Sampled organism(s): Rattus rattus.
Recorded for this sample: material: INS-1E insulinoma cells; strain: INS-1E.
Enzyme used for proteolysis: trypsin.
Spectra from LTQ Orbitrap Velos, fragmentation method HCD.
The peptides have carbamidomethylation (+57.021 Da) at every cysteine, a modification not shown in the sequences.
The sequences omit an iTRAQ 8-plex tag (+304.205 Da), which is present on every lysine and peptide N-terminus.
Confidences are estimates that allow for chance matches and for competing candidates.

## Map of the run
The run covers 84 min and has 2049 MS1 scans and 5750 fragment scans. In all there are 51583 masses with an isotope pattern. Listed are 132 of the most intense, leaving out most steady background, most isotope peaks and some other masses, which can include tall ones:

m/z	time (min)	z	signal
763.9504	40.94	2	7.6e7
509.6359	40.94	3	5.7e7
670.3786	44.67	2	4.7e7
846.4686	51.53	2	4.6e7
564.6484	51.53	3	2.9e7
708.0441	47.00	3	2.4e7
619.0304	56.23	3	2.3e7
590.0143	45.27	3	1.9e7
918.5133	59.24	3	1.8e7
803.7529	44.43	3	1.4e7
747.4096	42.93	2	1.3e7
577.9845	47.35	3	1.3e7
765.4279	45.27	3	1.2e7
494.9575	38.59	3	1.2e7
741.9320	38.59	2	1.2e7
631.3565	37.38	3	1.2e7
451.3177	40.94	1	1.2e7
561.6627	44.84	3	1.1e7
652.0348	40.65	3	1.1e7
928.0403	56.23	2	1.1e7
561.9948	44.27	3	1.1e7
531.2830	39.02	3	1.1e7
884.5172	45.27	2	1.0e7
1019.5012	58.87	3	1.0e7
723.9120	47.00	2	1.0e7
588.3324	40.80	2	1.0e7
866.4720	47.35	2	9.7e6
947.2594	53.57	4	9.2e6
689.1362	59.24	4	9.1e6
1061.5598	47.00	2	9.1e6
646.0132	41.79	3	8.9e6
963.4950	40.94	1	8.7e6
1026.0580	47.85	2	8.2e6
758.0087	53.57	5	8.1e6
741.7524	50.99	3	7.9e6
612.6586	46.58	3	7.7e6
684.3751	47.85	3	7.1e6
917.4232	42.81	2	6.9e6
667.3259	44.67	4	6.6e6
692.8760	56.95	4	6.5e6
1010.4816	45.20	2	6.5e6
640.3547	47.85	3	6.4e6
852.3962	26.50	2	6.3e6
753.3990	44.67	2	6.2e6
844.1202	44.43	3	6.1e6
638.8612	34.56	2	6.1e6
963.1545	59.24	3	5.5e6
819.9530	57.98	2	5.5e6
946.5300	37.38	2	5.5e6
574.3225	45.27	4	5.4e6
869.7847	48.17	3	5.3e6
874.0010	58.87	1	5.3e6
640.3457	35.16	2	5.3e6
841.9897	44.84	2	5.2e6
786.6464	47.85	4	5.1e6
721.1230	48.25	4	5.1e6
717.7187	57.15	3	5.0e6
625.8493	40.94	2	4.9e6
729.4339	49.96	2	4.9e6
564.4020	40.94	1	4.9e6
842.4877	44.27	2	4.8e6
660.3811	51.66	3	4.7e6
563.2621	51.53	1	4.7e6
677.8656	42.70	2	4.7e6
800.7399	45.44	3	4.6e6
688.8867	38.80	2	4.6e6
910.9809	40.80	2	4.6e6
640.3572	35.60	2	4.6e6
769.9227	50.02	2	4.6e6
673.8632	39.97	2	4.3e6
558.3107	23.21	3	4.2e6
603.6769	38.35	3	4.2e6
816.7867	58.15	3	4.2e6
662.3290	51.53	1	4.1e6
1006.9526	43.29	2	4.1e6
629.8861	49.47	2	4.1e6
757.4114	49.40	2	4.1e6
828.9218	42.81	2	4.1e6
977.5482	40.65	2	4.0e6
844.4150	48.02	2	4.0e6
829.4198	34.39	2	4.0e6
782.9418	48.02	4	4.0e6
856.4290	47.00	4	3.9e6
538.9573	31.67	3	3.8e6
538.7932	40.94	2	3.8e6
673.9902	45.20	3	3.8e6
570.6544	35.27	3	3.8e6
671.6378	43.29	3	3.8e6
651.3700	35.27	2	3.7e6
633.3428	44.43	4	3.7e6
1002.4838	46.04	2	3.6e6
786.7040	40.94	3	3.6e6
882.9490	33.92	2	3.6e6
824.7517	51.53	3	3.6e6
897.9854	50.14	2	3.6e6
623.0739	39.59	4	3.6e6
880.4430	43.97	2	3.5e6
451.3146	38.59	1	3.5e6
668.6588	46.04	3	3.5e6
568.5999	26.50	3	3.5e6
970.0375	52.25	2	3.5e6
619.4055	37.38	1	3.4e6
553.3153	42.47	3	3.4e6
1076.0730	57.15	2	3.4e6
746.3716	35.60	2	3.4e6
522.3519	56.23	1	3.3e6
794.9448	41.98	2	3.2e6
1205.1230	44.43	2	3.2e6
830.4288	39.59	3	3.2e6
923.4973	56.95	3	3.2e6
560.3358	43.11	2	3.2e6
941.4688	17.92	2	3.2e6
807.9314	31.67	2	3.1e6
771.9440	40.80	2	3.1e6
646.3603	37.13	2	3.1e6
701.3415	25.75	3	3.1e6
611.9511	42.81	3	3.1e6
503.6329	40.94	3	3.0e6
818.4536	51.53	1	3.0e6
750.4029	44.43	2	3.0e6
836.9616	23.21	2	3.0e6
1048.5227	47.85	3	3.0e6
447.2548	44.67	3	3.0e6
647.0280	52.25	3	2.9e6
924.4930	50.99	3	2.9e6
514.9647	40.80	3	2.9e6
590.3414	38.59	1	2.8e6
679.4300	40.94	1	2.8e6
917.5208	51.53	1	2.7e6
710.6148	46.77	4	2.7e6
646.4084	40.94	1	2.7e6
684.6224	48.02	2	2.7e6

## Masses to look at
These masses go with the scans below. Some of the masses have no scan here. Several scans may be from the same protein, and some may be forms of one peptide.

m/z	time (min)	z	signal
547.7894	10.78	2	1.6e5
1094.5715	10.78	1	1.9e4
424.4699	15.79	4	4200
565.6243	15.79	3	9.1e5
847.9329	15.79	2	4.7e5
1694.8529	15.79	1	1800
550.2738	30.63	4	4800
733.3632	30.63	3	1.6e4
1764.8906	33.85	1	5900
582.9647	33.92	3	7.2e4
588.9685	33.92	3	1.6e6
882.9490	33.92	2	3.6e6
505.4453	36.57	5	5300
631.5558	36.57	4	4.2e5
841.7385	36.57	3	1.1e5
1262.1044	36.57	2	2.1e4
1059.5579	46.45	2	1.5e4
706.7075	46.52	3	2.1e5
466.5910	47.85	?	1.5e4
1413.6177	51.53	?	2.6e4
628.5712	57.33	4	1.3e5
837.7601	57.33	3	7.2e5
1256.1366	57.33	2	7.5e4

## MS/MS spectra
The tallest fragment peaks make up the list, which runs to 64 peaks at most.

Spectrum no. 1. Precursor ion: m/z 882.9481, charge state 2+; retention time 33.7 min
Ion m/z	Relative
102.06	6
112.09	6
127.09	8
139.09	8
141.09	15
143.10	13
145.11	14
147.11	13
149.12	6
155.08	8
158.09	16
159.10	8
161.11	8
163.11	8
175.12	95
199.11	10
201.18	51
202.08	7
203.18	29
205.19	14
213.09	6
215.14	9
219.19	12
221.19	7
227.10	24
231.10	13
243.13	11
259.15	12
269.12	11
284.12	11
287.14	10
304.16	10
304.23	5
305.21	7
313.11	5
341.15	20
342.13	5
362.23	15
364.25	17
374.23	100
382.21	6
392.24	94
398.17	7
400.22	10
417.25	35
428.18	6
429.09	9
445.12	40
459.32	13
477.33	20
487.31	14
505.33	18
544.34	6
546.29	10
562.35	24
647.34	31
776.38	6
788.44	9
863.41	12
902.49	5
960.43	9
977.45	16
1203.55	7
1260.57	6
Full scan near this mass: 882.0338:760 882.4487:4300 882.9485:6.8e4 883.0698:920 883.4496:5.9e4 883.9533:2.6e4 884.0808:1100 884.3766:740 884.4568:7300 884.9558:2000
Putative peptide: SLGPENSETELER
Reliability: 0.99
Could also be: none
Ion assignments:
* 102.06 = E immonium
* 112.09 = R-NH3 immonium
* 127.09 = internal-GP-CO
* 155.08 = internal-GP
* 158.09 = y1-NH3+
* 175.12 = y1+
* 199.11 = internal-PE-CO
* 202.08 = internal-NS
* 213.09 = internal-ET-H2O
* 215.14 = internal-EL-CO
* 227.10 = internal-PE
* 231.10 = internal-ET
* 243.13 = internal-EL
* 284.12 = internal-GPE
* 287.14 = y2-NH3+
* 304.16 = y2+
* 305.21 = intact tag
* 341.15 = internal-PEN
* 364.25 = a1+
* 392.24 = b1+
* 398.17 = internal-GPEN
* 400.22 = y3-NH3+
* 417.25 = y3+
* 428.18 = internal-PENS
* 477.33 = a2+
* 487.31 = b2-H2O+
* 505.33 = b2+
* 544.34 = b3-H2O+
* 546.29 = y4+
* 562.35 = b3+
* 647.34 = y5+
* 776.38 = y6+
* 788.44 = b5+
* 863.41 = y7+
* 902.49 = b6+
* 960.43 = y8-NH3+
* 977.45 = y8+
* 1203.55 = y10+
* 1260.57 = y11+

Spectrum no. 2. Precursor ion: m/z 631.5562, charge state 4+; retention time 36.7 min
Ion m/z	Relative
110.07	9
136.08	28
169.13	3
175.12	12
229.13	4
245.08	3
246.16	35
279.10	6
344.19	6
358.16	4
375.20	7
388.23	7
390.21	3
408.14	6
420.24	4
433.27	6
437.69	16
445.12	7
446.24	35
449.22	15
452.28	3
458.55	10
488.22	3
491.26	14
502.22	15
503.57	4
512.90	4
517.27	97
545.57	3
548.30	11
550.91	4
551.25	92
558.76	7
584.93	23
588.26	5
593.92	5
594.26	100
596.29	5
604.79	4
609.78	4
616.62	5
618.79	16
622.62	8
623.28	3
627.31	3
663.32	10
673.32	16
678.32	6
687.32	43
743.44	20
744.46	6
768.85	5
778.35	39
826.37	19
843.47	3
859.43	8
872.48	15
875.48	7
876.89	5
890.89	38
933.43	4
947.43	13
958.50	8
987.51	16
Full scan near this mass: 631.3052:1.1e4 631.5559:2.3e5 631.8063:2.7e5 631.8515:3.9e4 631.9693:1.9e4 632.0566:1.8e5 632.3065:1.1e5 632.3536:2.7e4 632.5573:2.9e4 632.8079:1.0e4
Putative peptide: QDDDQRSSHYDELLAAEAR
Reliability: 0.99
Could also be: none
Ion assignments:
* 110.07 = H immonium
* 136.08 = Y immonium
* 175.12 = y1+
* 229.13 = y2-NH3+
* 245.08 = internal-DE
* 246.16 = y2+
* 279.10 = internal-YD
* 358.16 = internal-DEL
* 375.20 = y3+
* 408.14 = internal-YDE
* 433.27 = b1+
* 446.24 = y4+
* 458.55 = b9+++
* 512.90 = b10+++
* 517.27 = y5+
* 548.30 = b2+
* 551.25 = b11+++
* 594.26 = b12+++
* 609.78 = b8-H2O++
* 618.79 = b8++
* 663.32 = b3+
* 678.32 = b9-H2O++
* 687.32 = b9++
* 743.44 = y7+
* 768.85 = b10++
* 778.35 = b4+
* 826.37 = b11++
* 872.48 = y8+
* 890.89 = b12++
* 947.43 = b13++
* 987.51 = y9+

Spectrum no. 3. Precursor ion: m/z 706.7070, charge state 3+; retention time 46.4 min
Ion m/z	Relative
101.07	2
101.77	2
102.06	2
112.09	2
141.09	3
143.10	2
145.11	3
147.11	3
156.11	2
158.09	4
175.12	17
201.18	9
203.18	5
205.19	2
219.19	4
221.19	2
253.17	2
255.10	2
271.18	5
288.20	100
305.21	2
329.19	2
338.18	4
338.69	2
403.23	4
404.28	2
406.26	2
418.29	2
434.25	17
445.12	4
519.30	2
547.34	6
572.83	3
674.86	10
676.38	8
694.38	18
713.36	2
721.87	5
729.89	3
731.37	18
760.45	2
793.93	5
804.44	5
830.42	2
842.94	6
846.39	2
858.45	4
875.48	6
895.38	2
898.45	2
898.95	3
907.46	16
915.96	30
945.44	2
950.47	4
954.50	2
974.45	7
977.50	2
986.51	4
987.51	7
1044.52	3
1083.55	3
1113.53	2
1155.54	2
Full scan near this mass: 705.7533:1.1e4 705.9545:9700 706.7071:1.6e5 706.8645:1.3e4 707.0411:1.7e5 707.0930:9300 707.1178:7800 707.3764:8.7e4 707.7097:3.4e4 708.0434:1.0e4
Putative peptide: ELEQAIRGADAQEDLR
Reliability: 0.99
Could also be: none
Ion assignments:
* 101.07 = Q immonium
* 102.06 = E immonium
* 112.09 = R-NH3 immonium
* 158.09 = y1-NH3+
* 175.12 = y1+
* 271.18 = y2-NH3+
* 288.20 = y2+
* 305.21 = intact tag
* 403.23 = y3+
* 406.26 = a1+
* 434.25 = b1+
* 547.34 = b2+
* 572.83 = b7++
* 676.38 = b3+
* 694.38 = b10++
* 713.36 = y6-H2O+
* 721.87 = y13++
* 729.89 = b11++
* 731.37 = y6+
* 793.93 = b12++
* 804.44 = b4+
* 842.94 = y15++
* 846.39 = y7+
* 858.45 = b13++
* 875.48 = b5+
* 915.96 = b14++
* 974.45 = y9+
* 1113.53 = y10-NH3+

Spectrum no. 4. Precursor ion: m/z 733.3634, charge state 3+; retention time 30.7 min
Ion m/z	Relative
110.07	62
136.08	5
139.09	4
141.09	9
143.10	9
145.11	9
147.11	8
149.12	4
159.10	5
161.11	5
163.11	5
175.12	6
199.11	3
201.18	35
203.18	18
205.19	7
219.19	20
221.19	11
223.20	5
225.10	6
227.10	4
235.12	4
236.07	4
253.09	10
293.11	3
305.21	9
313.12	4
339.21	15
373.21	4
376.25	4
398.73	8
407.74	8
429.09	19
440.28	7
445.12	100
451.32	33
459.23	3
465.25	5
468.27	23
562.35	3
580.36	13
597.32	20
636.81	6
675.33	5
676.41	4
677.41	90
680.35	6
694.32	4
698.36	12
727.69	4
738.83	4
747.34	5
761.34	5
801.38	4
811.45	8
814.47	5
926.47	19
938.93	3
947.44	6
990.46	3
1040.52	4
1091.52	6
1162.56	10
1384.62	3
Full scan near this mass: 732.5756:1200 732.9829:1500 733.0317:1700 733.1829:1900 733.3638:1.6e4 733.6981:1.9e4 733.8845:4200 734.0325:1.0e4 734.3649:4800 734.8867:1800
Putative peptide: YETLDNNDDHPEK
Reliability: 0.99
Could also be: none
Ion assignments:
* 110.07 = H immonium
* 136.08 = Y immonium
* 199.11 = internal-PE-CO
* 225.10 = internal-DH-CO
* 227.10 = internal-PE
* 235.12 = internal-HP
* 253.09 = internal-DH
* 305.21 = intact tag
* 339.21 = y3++
* 398.73 = y4-H2O++
* 407.74 = y4++
* 440.28 = a1+
* 451.32 = y1+
* 465.25 = y5++
* 468.27 = b1+
* 562.35 = y2-H2O+
* 580.36 = y2+
* 597.32 = b2+
* 636.81 = y8++
* 677.41 = y3+
* 680.35 = b3-H2O+
* 694.32 = y9++
* 698.36 = b3+
* 727.69 = p-NH3+++
* 761.34 = b10++
* 801.38 = y11++
* 811.45 = b4+
* 814.47 = y4+
* 926.47 = b5+
* 1040.52 = b6+
* 1384.62 = b9+

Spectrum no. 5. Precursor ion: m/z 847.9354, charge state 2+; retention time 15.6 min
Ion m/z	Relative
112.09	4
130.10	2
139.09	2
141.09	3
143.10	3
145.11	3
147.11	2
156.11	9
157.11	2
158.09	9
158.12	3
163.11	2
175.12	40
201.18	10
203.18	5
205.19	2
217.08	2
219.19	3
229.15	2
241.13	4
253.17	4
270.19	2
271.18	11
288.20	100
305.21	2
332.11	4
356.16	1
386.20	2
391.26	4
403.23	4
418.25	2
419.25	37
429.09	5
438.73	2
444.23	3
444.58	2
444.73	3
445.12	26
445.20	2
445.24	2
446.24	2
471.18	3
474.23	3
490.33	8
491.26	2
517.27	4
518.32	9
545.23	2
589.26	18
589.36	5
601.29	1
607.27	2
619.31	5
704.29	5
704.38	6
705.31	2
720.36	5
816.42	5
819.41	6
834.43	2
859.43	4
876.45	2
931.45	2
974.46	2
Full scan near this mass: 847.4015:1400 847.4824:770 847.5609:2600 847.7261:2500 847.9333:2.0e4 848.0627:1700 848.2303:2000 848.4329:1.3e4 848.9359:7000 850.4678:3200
Putative peptide: NVADDTRSEDLR
Reliability: 0.99
Could also be: none
Ion assignments:
* 112.09 = R-NH3 immonium
* 157.11 = y1-H2O+
* 158.09 = y1-NH3+
* 175.12 = y1+
* 217.08 = internal-DT
* 270.19 = y2-H2O+
* 271.18 = y2-NH3+
* 288.20 = y2+
* 305.21 = intact tag
* 332.11 = internal-DDT
* 386.20 = y3-NH3+
* 391.26 = a1+
* 403.23 = y3+
* 419.25 = b1+
* 438.73 = y7++
* 445.20 = internal-SEDL
* 474.23 = internal-TRSE
* 490.33 = a2+
* 518.32 = b2+
* 589.36 = b3+
* 601.29 = y5-H2O+
* 619.31 = y5+
* 704.38 = b4+
* 819.41 = b5+
* 859.43 = y7-NH3+
* 876.45 = y7+
* 974.46 = y8-NH3+

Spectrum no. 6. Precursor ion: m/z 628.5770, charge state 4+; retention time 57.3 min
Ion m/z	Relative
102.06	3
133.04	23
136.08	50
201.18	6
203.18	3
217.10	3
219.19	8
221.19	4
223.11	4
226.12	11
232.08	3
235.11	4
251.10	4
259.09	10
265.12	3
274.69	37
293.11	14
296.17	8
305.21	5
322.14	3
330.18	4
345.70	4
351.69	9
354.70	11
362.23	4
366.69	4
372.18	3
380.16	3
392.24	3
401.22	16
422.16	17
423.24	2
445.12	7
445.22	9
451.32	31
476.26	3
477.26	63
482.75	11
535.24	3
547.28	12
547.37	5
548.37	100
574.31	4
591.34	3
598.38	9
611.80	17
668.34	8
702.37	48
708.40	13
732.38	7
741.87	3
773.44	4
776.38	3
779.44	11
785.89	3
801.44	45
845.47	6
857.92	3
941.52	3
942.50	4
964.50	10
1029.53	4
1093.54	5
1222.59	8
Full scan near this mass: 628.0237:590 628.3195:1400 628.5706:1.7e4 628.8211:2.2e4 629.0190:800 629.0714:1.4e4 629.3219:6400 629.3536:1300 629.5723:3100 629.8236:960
Putative peptide: GDPQVYEELFSYACPK
Reliability: 0.90
Could also be: none
Ion assignments:
* 102.06 = E immonium
* 133.04 = C(cam) immonium
* 136.08 = Y immonium
* 217.10 = internal-FS-H2O
* 223.11 = internal-SY-CO
* 226.12 = internal-PQ
* 232.08 = internal-AC
* 235.11 = internal-FS
* 251.10 = internal-SY
* 259.09 = internal-EE
* 265.12 = internal-YE-CO
* 274.69 = y2++
* 293.11 = internal-YE
* 305.21 = intact tag
* 322.14 = internal-SYA
* 354.70 = y3++
* 362.23 = b1+
* 372.18 = internal-EEL
* 422.16 = internal-YEE
* 451.32 = y1+
* 477.26 = b2+
* 535.24 = internal-YEEL
* 548.37 = y2+
* 574.31 = b3+
* 702.37 = b4+
* 708.40 = y3+
* 773.44 = a5+
* 779.44 = y4+
* 801.44 = b5+
* 942.50 = y5+
* 964.50 = b6+
* 1029.53 = y6+
* 1093.54 = b7+
* 1222.59 = b8+

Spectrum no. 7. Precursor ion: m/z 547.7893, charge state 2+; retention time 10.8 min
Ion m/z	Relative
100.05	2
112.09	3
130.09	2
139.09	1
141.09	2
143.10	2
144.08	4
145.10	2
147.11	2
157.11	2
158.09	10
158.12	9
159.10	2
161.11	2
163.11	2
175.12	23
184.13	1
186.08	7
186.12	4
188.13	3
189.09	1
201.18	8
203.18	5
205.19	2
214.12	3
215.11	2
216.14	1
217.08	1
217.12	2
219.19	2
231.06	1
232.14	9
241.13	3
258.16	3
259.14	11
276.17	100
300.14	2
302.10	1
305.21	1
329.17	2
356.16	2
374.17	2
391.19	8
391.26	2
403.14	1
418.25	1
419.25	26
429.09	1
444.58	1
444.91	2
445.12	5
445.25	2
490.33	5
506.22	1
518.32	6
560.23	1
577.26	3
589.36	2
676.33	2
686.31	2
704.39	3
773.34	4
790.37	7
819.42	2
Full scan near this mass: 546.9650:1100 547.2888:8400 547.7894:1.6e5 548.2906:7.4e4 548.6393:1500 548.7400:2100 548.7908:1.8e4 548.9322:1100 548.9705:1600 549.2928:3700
Relative to scan 5, the neutral mass is about 600.29 Da lighter. Shared peaks include scan 5's b1+, b2+, b3+, b4+, b5+ and y1+. Shifted by that mass: that scan's y7+ to 276.17 (y2+ here).
Putative peptide: NVADDTR
Reliability: 0.99
Could also be: none
Ion assignments:
* 112.09 = R-NH3 immonium
* 157.11 = y1-H2O+
* 158.09 = y1-NH3+
* 175.12 = y1+
* 189.09 = internal-DT-CO
* 217.08 = internal-DT
* 231.06 = internal-DD
* 258.16 = y2-H2O+
* 259.14 = y2-NH3+
* 276.17 = y2+
* 302.10 = internal-ADD
* 305.21 = intact tag
* 374.17 = y3-NH3+
* 391.19 = y3+
* 391.26 = a1+
* 403.14 = internal-ADDT
* 419.25 = b1+
* 490.33 = a2+
* 506.22 = y4+
* 518.32 = b2+
* 560.23 = y5-NH3+
* 577.26 = y5+
* 589.36 = b3+
* 676.33 = y6+
* 704.39 = b4+
* 819.42 = b5+

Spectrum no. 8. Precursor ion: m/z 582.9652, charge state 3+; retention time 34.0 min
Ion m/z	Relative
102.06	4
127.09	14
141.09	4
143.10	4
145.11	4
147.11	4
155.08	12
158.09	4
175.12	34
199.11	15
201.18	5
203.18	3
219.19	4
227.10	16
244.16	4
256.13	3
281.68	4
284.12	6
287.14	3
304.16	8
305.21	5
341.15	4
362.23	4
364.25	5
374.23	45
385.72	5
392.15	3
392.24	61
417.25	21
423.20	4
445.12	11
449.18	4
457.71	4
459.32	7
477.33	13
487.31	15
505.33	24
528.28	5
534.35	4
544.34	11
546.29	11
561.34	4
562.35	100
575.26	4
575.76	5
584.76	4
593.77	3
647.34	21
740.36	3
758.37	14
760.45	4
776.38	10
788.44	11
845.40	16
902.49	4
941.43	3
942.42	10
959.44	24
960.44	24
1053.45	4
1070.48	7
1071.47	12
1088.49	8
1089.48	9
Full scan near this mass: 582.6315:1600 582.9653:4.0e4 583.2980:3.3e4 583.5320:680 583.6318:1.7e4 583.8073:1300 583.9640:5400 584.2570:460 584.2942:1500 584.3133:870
Relative to scan 1, this peptide measures about 18.01 Da lighter. Recurring here: scan 1's b3+, b5+, b6+, y1+, y2+, y3+, y4+ and y5+. Moved by the same mass: that scan's y6+ to 758.37, y7+ to 845.40, y8+ to 959.44.
Putative peptide: SLGPENSE[Dehydrated]TELER
Reliability: 0.55
Could also be: SLGPENS[Dehydrated]ETELER (confidence 0.35)
The peaks do not settle the modification site.
Ion assignments (first sequence):
* 102.06 = E immonium
* 127.09 = internal-GP-CO
* 155.08 = internal-GP
* 158.09 = y1-NH3+
* 175.12 = y1+
* 199.11 = internal-PE-CO
* 227.10 = internal-PE
* 284.12 = internal-GPE
* 287.14 = y2-NH3+
* 304.16 = y2+
* 305.21 = intact tag
* 341.15 = internal-PEN
* 364.25 = a1+
* 392.24 = b1+
* 417.25 = y3+
* 423.20 = y7++
* 477.33 = a2+
* 487.31 = b2-H2O+
* 505.33 = b2+
* 528.28 = y4-H2O+
* 534.35 = a3+
* 544.34 = b3-H2O+
* 546.29 = y4+
* 562.35 = b3+
* 584.76 = y10-NH3++
* 647.34 = y5+
* 740.36 = y6-H2O+
* 758.37 = y6+
* 760.45 = a5+
* 788.44 = b5+
* 845.40 = y7+
* 902.49 = b6+
* 941.43 = y8-H2O+
* 942.42 = y8-NH3+
* 959.44 = y8+
* 960.44 = y8+ isotope
* 1070.48 = y9-H2O+
* 1071.47 = y9-NH3+
* 1088.49 = y9+
* 1089.48 = y9+ isotope

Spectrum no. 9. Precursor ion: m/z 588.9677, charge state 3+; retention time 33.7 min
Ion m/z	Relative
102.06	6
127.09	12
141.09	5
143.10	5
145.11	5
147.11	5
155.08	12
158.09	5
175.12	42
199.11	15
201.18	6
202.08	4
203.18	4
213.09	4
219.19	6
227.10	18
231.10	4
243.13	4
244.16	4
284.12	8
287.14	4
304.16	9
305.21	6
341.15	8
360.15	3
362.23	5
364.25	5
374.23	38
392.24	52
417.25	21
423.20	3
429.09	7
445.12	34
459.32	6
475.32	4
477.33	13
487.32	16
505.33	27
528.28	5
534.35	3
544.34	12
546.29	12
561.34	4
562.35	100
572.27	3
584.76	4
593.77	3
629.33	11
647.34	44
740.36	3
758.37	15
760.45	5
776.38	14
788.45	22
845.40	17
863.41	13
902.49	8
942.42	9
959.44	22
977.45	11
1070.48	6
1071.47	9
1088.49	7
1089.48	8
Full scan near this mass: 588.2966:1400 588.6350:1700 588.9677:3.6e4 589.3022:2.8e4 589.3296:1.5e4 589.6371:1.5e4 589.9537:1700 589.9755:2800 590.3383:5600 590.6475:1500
Same neutral mass as scan 1, at another charge and at about the same time. Shared peaks include that scan's y1+, y2+, y3+, y4+, y5+, y6+, y7+ and y8+.
Putative peptide: SLGPENSETELER
Reliability: 0.99
Could also be: none
Ion assignments:
* 102.06 = E immonium
* 127.09 = internal-GP-CO
* 155.08 = internal-GP
* 158.09 = y1-NH3+
* 175.12 = y1+
* 199.11 = internal-PE-CO
* 202.08 = internal-NS
* 213.09 = internal-ET-H2O
* 227.10 = internal-PE
* 231.10 = internal-ET
* 243.13 = internal-EL
* 284.12 = internal-GPE
* 287.14 = y2-NH3+
* 304.16 = y2+
* 305.21 = intact tag
* 341.15 = internal-PEN
* 364.25 = a1+
* 392.24 = b1+
* 417.25 = y3+
* 423.20 = y7-H2O++
* 477.33 = a2+
* 487.32 = b2-H2O+
* 505.33 = b2+
* 528.28 = y4-H2O+
* 534.35 = a3+
* 544.34 = b3-H2O+
* 546.29 = y4+
* 562.35 = b3+
* 593.77 = y10-NH3++
* 629.33 = y5-H2O+
* 647.34 = y5+
* 758.37 = y6-H2O+
* 760.45 = a5+
* 776.38 = y6+
* 788.45 = b5+
* 845.40 = y7-H2O+
* 863.41 = y7+
* 902.49 = b6+
* 959.44 = y8-H2O+
* 977.45 = y8+
* 1088.49 = y9-H2O+
* 1089.48 = y9-H2O+ isotope

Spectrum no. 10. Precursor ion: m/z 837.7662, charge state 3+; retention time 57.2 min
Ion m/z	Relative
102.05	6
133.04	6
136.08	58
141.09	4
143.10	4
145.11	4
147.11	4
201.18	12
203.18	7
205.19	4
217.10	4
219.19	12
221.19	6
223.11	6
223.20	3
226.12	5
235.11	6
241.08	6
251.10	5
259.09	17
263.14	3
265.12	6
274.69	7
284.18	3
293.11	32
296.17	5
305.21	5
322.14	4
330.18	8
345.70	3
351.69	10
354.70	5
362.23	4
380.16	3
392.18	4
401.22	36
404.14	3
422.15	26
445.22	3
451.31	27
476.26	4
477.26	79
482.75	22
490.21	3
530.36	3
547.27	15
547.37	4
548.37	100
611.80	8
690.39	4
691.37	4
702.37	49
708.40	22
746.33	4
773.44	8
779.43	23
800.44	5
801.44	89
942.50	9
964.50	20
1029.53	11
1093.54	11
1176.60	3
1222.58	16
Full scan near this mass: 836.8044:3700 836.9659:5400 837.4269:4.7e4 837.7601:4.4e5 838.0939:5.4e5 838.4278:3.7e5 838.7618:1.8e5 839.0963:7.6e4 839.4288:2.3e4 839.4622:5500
The same neutral mass as scan 6, at another charge and at about the same time. Recurring here: scan 6's y1+, y2+, y2++, y3+, y3++, y4+, y5+ and y6+.
Putative peptide: GDPQVYEELFSYACPK
Reliability: 0.90
Could also be: none
Ion assignments:
* 102.05 = E immonium
* 133.04 = C(cam) immonium
* 136.08 = Y immonium
* 217.10 = internal-FS-H2O
* 223.11 = internal-SY-CO
* 226.12 = internal-PQ
* 235.11 = internal-FS
* 241.08 = internal-EE-H2O
* 251.10 = internal-SY
* 259.09 = internal-EE
* 263.14 = internal-VY
* 265.12 = internal-YE-CO
* 274.69 = y2++
* 293.11 = internal-YE
* 305.21 = intact tag
* 322.14 = internal-SYA
* 354.70 = y3++
* 362.23 = b1+
* 392.18 = internal-VYE
* 404.14 = internal-YEE-H2O
* 422.15 = internal-YEE
* 451.31 = y1+
* 477.26 = b2+
* 530.36 = y2-H2O+
* 548.37 = y2+
* 690.39 = y3-H2O+
* 691.37 = y3-NH3+
* 702.37 = b4+
* 708.40 = y3+
* 746.33 = internal-PQVYEE
* 773.44 = a5+
* 779.43 = y4+
* 801.44 = b5+
* 942.50 = y5+
* 964.50 = b6+
* 1029.53 = y6+
* 1093.54 = b7+
* 1176.60 = y7+
* 1222.58 = b8+

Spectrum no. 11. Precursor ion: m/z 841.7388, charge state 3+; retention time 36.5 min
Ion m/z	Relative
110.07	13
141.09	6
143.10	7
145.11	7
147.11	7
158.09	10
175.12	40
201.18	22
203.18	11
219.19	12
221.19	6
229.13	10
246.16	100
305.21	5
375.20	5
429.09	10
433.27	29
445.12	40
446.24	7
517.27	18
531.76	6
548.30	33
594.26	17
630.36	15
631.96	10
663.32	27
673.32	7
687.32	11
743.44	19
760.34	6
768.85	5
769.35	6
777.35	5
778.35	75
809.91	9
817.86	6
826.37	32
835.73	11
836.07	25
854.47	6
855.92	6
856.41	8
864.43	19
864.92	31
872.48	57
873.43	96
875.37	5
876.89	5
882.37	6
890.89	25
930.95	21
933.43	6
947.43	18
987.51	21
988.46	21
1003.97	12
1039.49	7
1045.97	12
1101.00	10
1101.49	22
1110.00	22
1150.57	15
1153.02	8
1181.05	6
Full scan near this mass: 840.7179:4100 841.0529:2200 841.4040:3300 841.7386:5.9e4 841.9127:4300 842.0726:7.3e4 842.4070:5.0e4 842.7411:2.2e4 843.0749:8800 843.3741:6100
The same neutral mass as scan 2, at another charge and at about the same time. Shared peaks include that scan's y1+, y2+, y3+, y4+, y5+, y7+, y8+ and y9+.
Putative peptide: QDDDQRSSHYDELLAAEAR
Reliability: 0.99
Could also be: none
Ion assignments:
* 110.07 = H immonium
* 158.09 = y1-NH3+
* 175.12 = y1+
* 229.13 = y2-NH3+
* 246.16 = y2+
* 305.21 = intact tag
* 375.20 = y3+
* 433.27 = b1+
* 446.24 = y4+
* 517.27 = y5+
* 531.76 = b6++
* 548.30 = b2+
* 630.36 = y6+
* 663.32 = b3+
* 687.32 = b9++
* 743.44 = y7+
* 760.34 = b4-H2O+
* 768.85 = b10++
* 769.35 = b10++ isotope
* 778.35 = b4+
* 817.86 = b11-NH3++
* 826.37 = b11++
* 835.73 = p-H2O+++
* 836.07 = p-NH3+++
* 854.47 = y8-H2O+
* 864.43 = y15-H2O++
* 864.92 = y15-NH3++
* 872.48 = y8+
* 873.43 = y15++
* 882.37 = b12-NH3++
* 890.89 = b12++
* 930.95 = y16++
* 947.43 = b13++
* 987.51 = y9+
* 988.46 = y17++
* 1003.97 = b14++
* 1039.49 = b15++
* 1045.97 = y18++
* 1150.57 = y10+

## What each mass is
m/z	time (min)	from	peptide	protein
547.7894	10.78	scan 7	NVADDTR	Srsf10
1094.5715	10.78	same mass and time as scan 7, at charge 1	NVADDTR	Srsf10
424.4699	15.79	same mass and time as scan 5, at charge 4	NVADDTRSEDLR	Srsf10
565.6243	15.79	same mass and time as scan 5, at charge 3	NVADDTRSEDLR	Srsf10
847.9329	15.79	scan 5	NVADDTRSEDLR	Srsf10
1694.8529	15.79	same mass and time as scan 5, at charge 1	NVADDTRSEDLR	Srsf10
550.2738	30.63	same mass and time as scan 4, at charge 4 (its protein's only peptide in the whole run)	YETLDNNDDHPEK	Usp42 (rests on one peptide)
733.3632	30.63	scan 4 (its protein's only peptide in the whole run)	YETLDNNDDHPEK	Usp42 (rests on one peptide)
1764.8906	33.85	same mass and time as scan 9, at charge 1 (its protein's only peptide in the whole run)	SLGPENSETELER	Shtn1 (rests on one peptide)
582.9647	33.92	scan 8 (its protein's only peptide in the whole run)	SLGPENSE[Dehydrated]TELER (site uncertain)	Shtn1 (rests on one peptide)
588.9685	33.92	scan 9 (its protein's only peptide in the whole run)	SLGPENSETELER	Shtn1 (rests on one peptide)
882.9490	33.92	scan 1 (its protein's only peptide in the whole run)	SLGPENSETELER	Shtn1 (rests on one peptide)
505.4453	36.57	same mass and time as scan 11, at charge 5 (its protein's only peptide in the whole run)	QDDDQRSSHYDELLAAEAR	Snd1 (rests on one peptide)
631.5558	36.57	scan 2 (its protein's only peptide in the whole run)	QDDDQRSSHYDELLAAEAR	Snd1 (rests on one peptide)
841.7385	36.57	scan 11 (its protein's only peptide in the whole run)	QDDDQRSSHYDELLAAEAR	Snd1 (rests on one peptide)
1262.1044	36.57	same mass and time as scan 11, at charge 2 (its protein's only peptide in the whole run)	QDDDQRSSHYDELLAAEAR	Snd1 (rests on one peptide)
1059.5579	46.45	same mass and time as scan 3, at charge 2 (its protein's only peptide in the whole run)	ELEQAIRGADAQEDLR	Pacsin1 (rests on one peptide)
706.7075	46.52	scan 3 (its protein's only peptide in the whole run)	ELEQAIRGADAQEDLR	Pacsin1 (rests on one peptide)
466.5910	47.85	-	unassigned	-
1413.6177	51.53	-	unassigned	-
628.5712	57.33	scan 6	GDPQVYEELFSYACPK	Eif3l
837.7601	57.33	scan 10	GDPQVYEELFSYACPK	Eif3l
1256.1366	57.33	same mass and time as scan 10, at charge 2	GDPQVYEELFSYACPK	Eif3l

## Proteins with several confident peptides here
- Scans 5 and 7: 2 peptides of Serine and arginine rich splicing factor 10 (Srsf10, A0A8I6A795, Rattus norvegicus). These scans cover residues 16-27 of its 262 residues.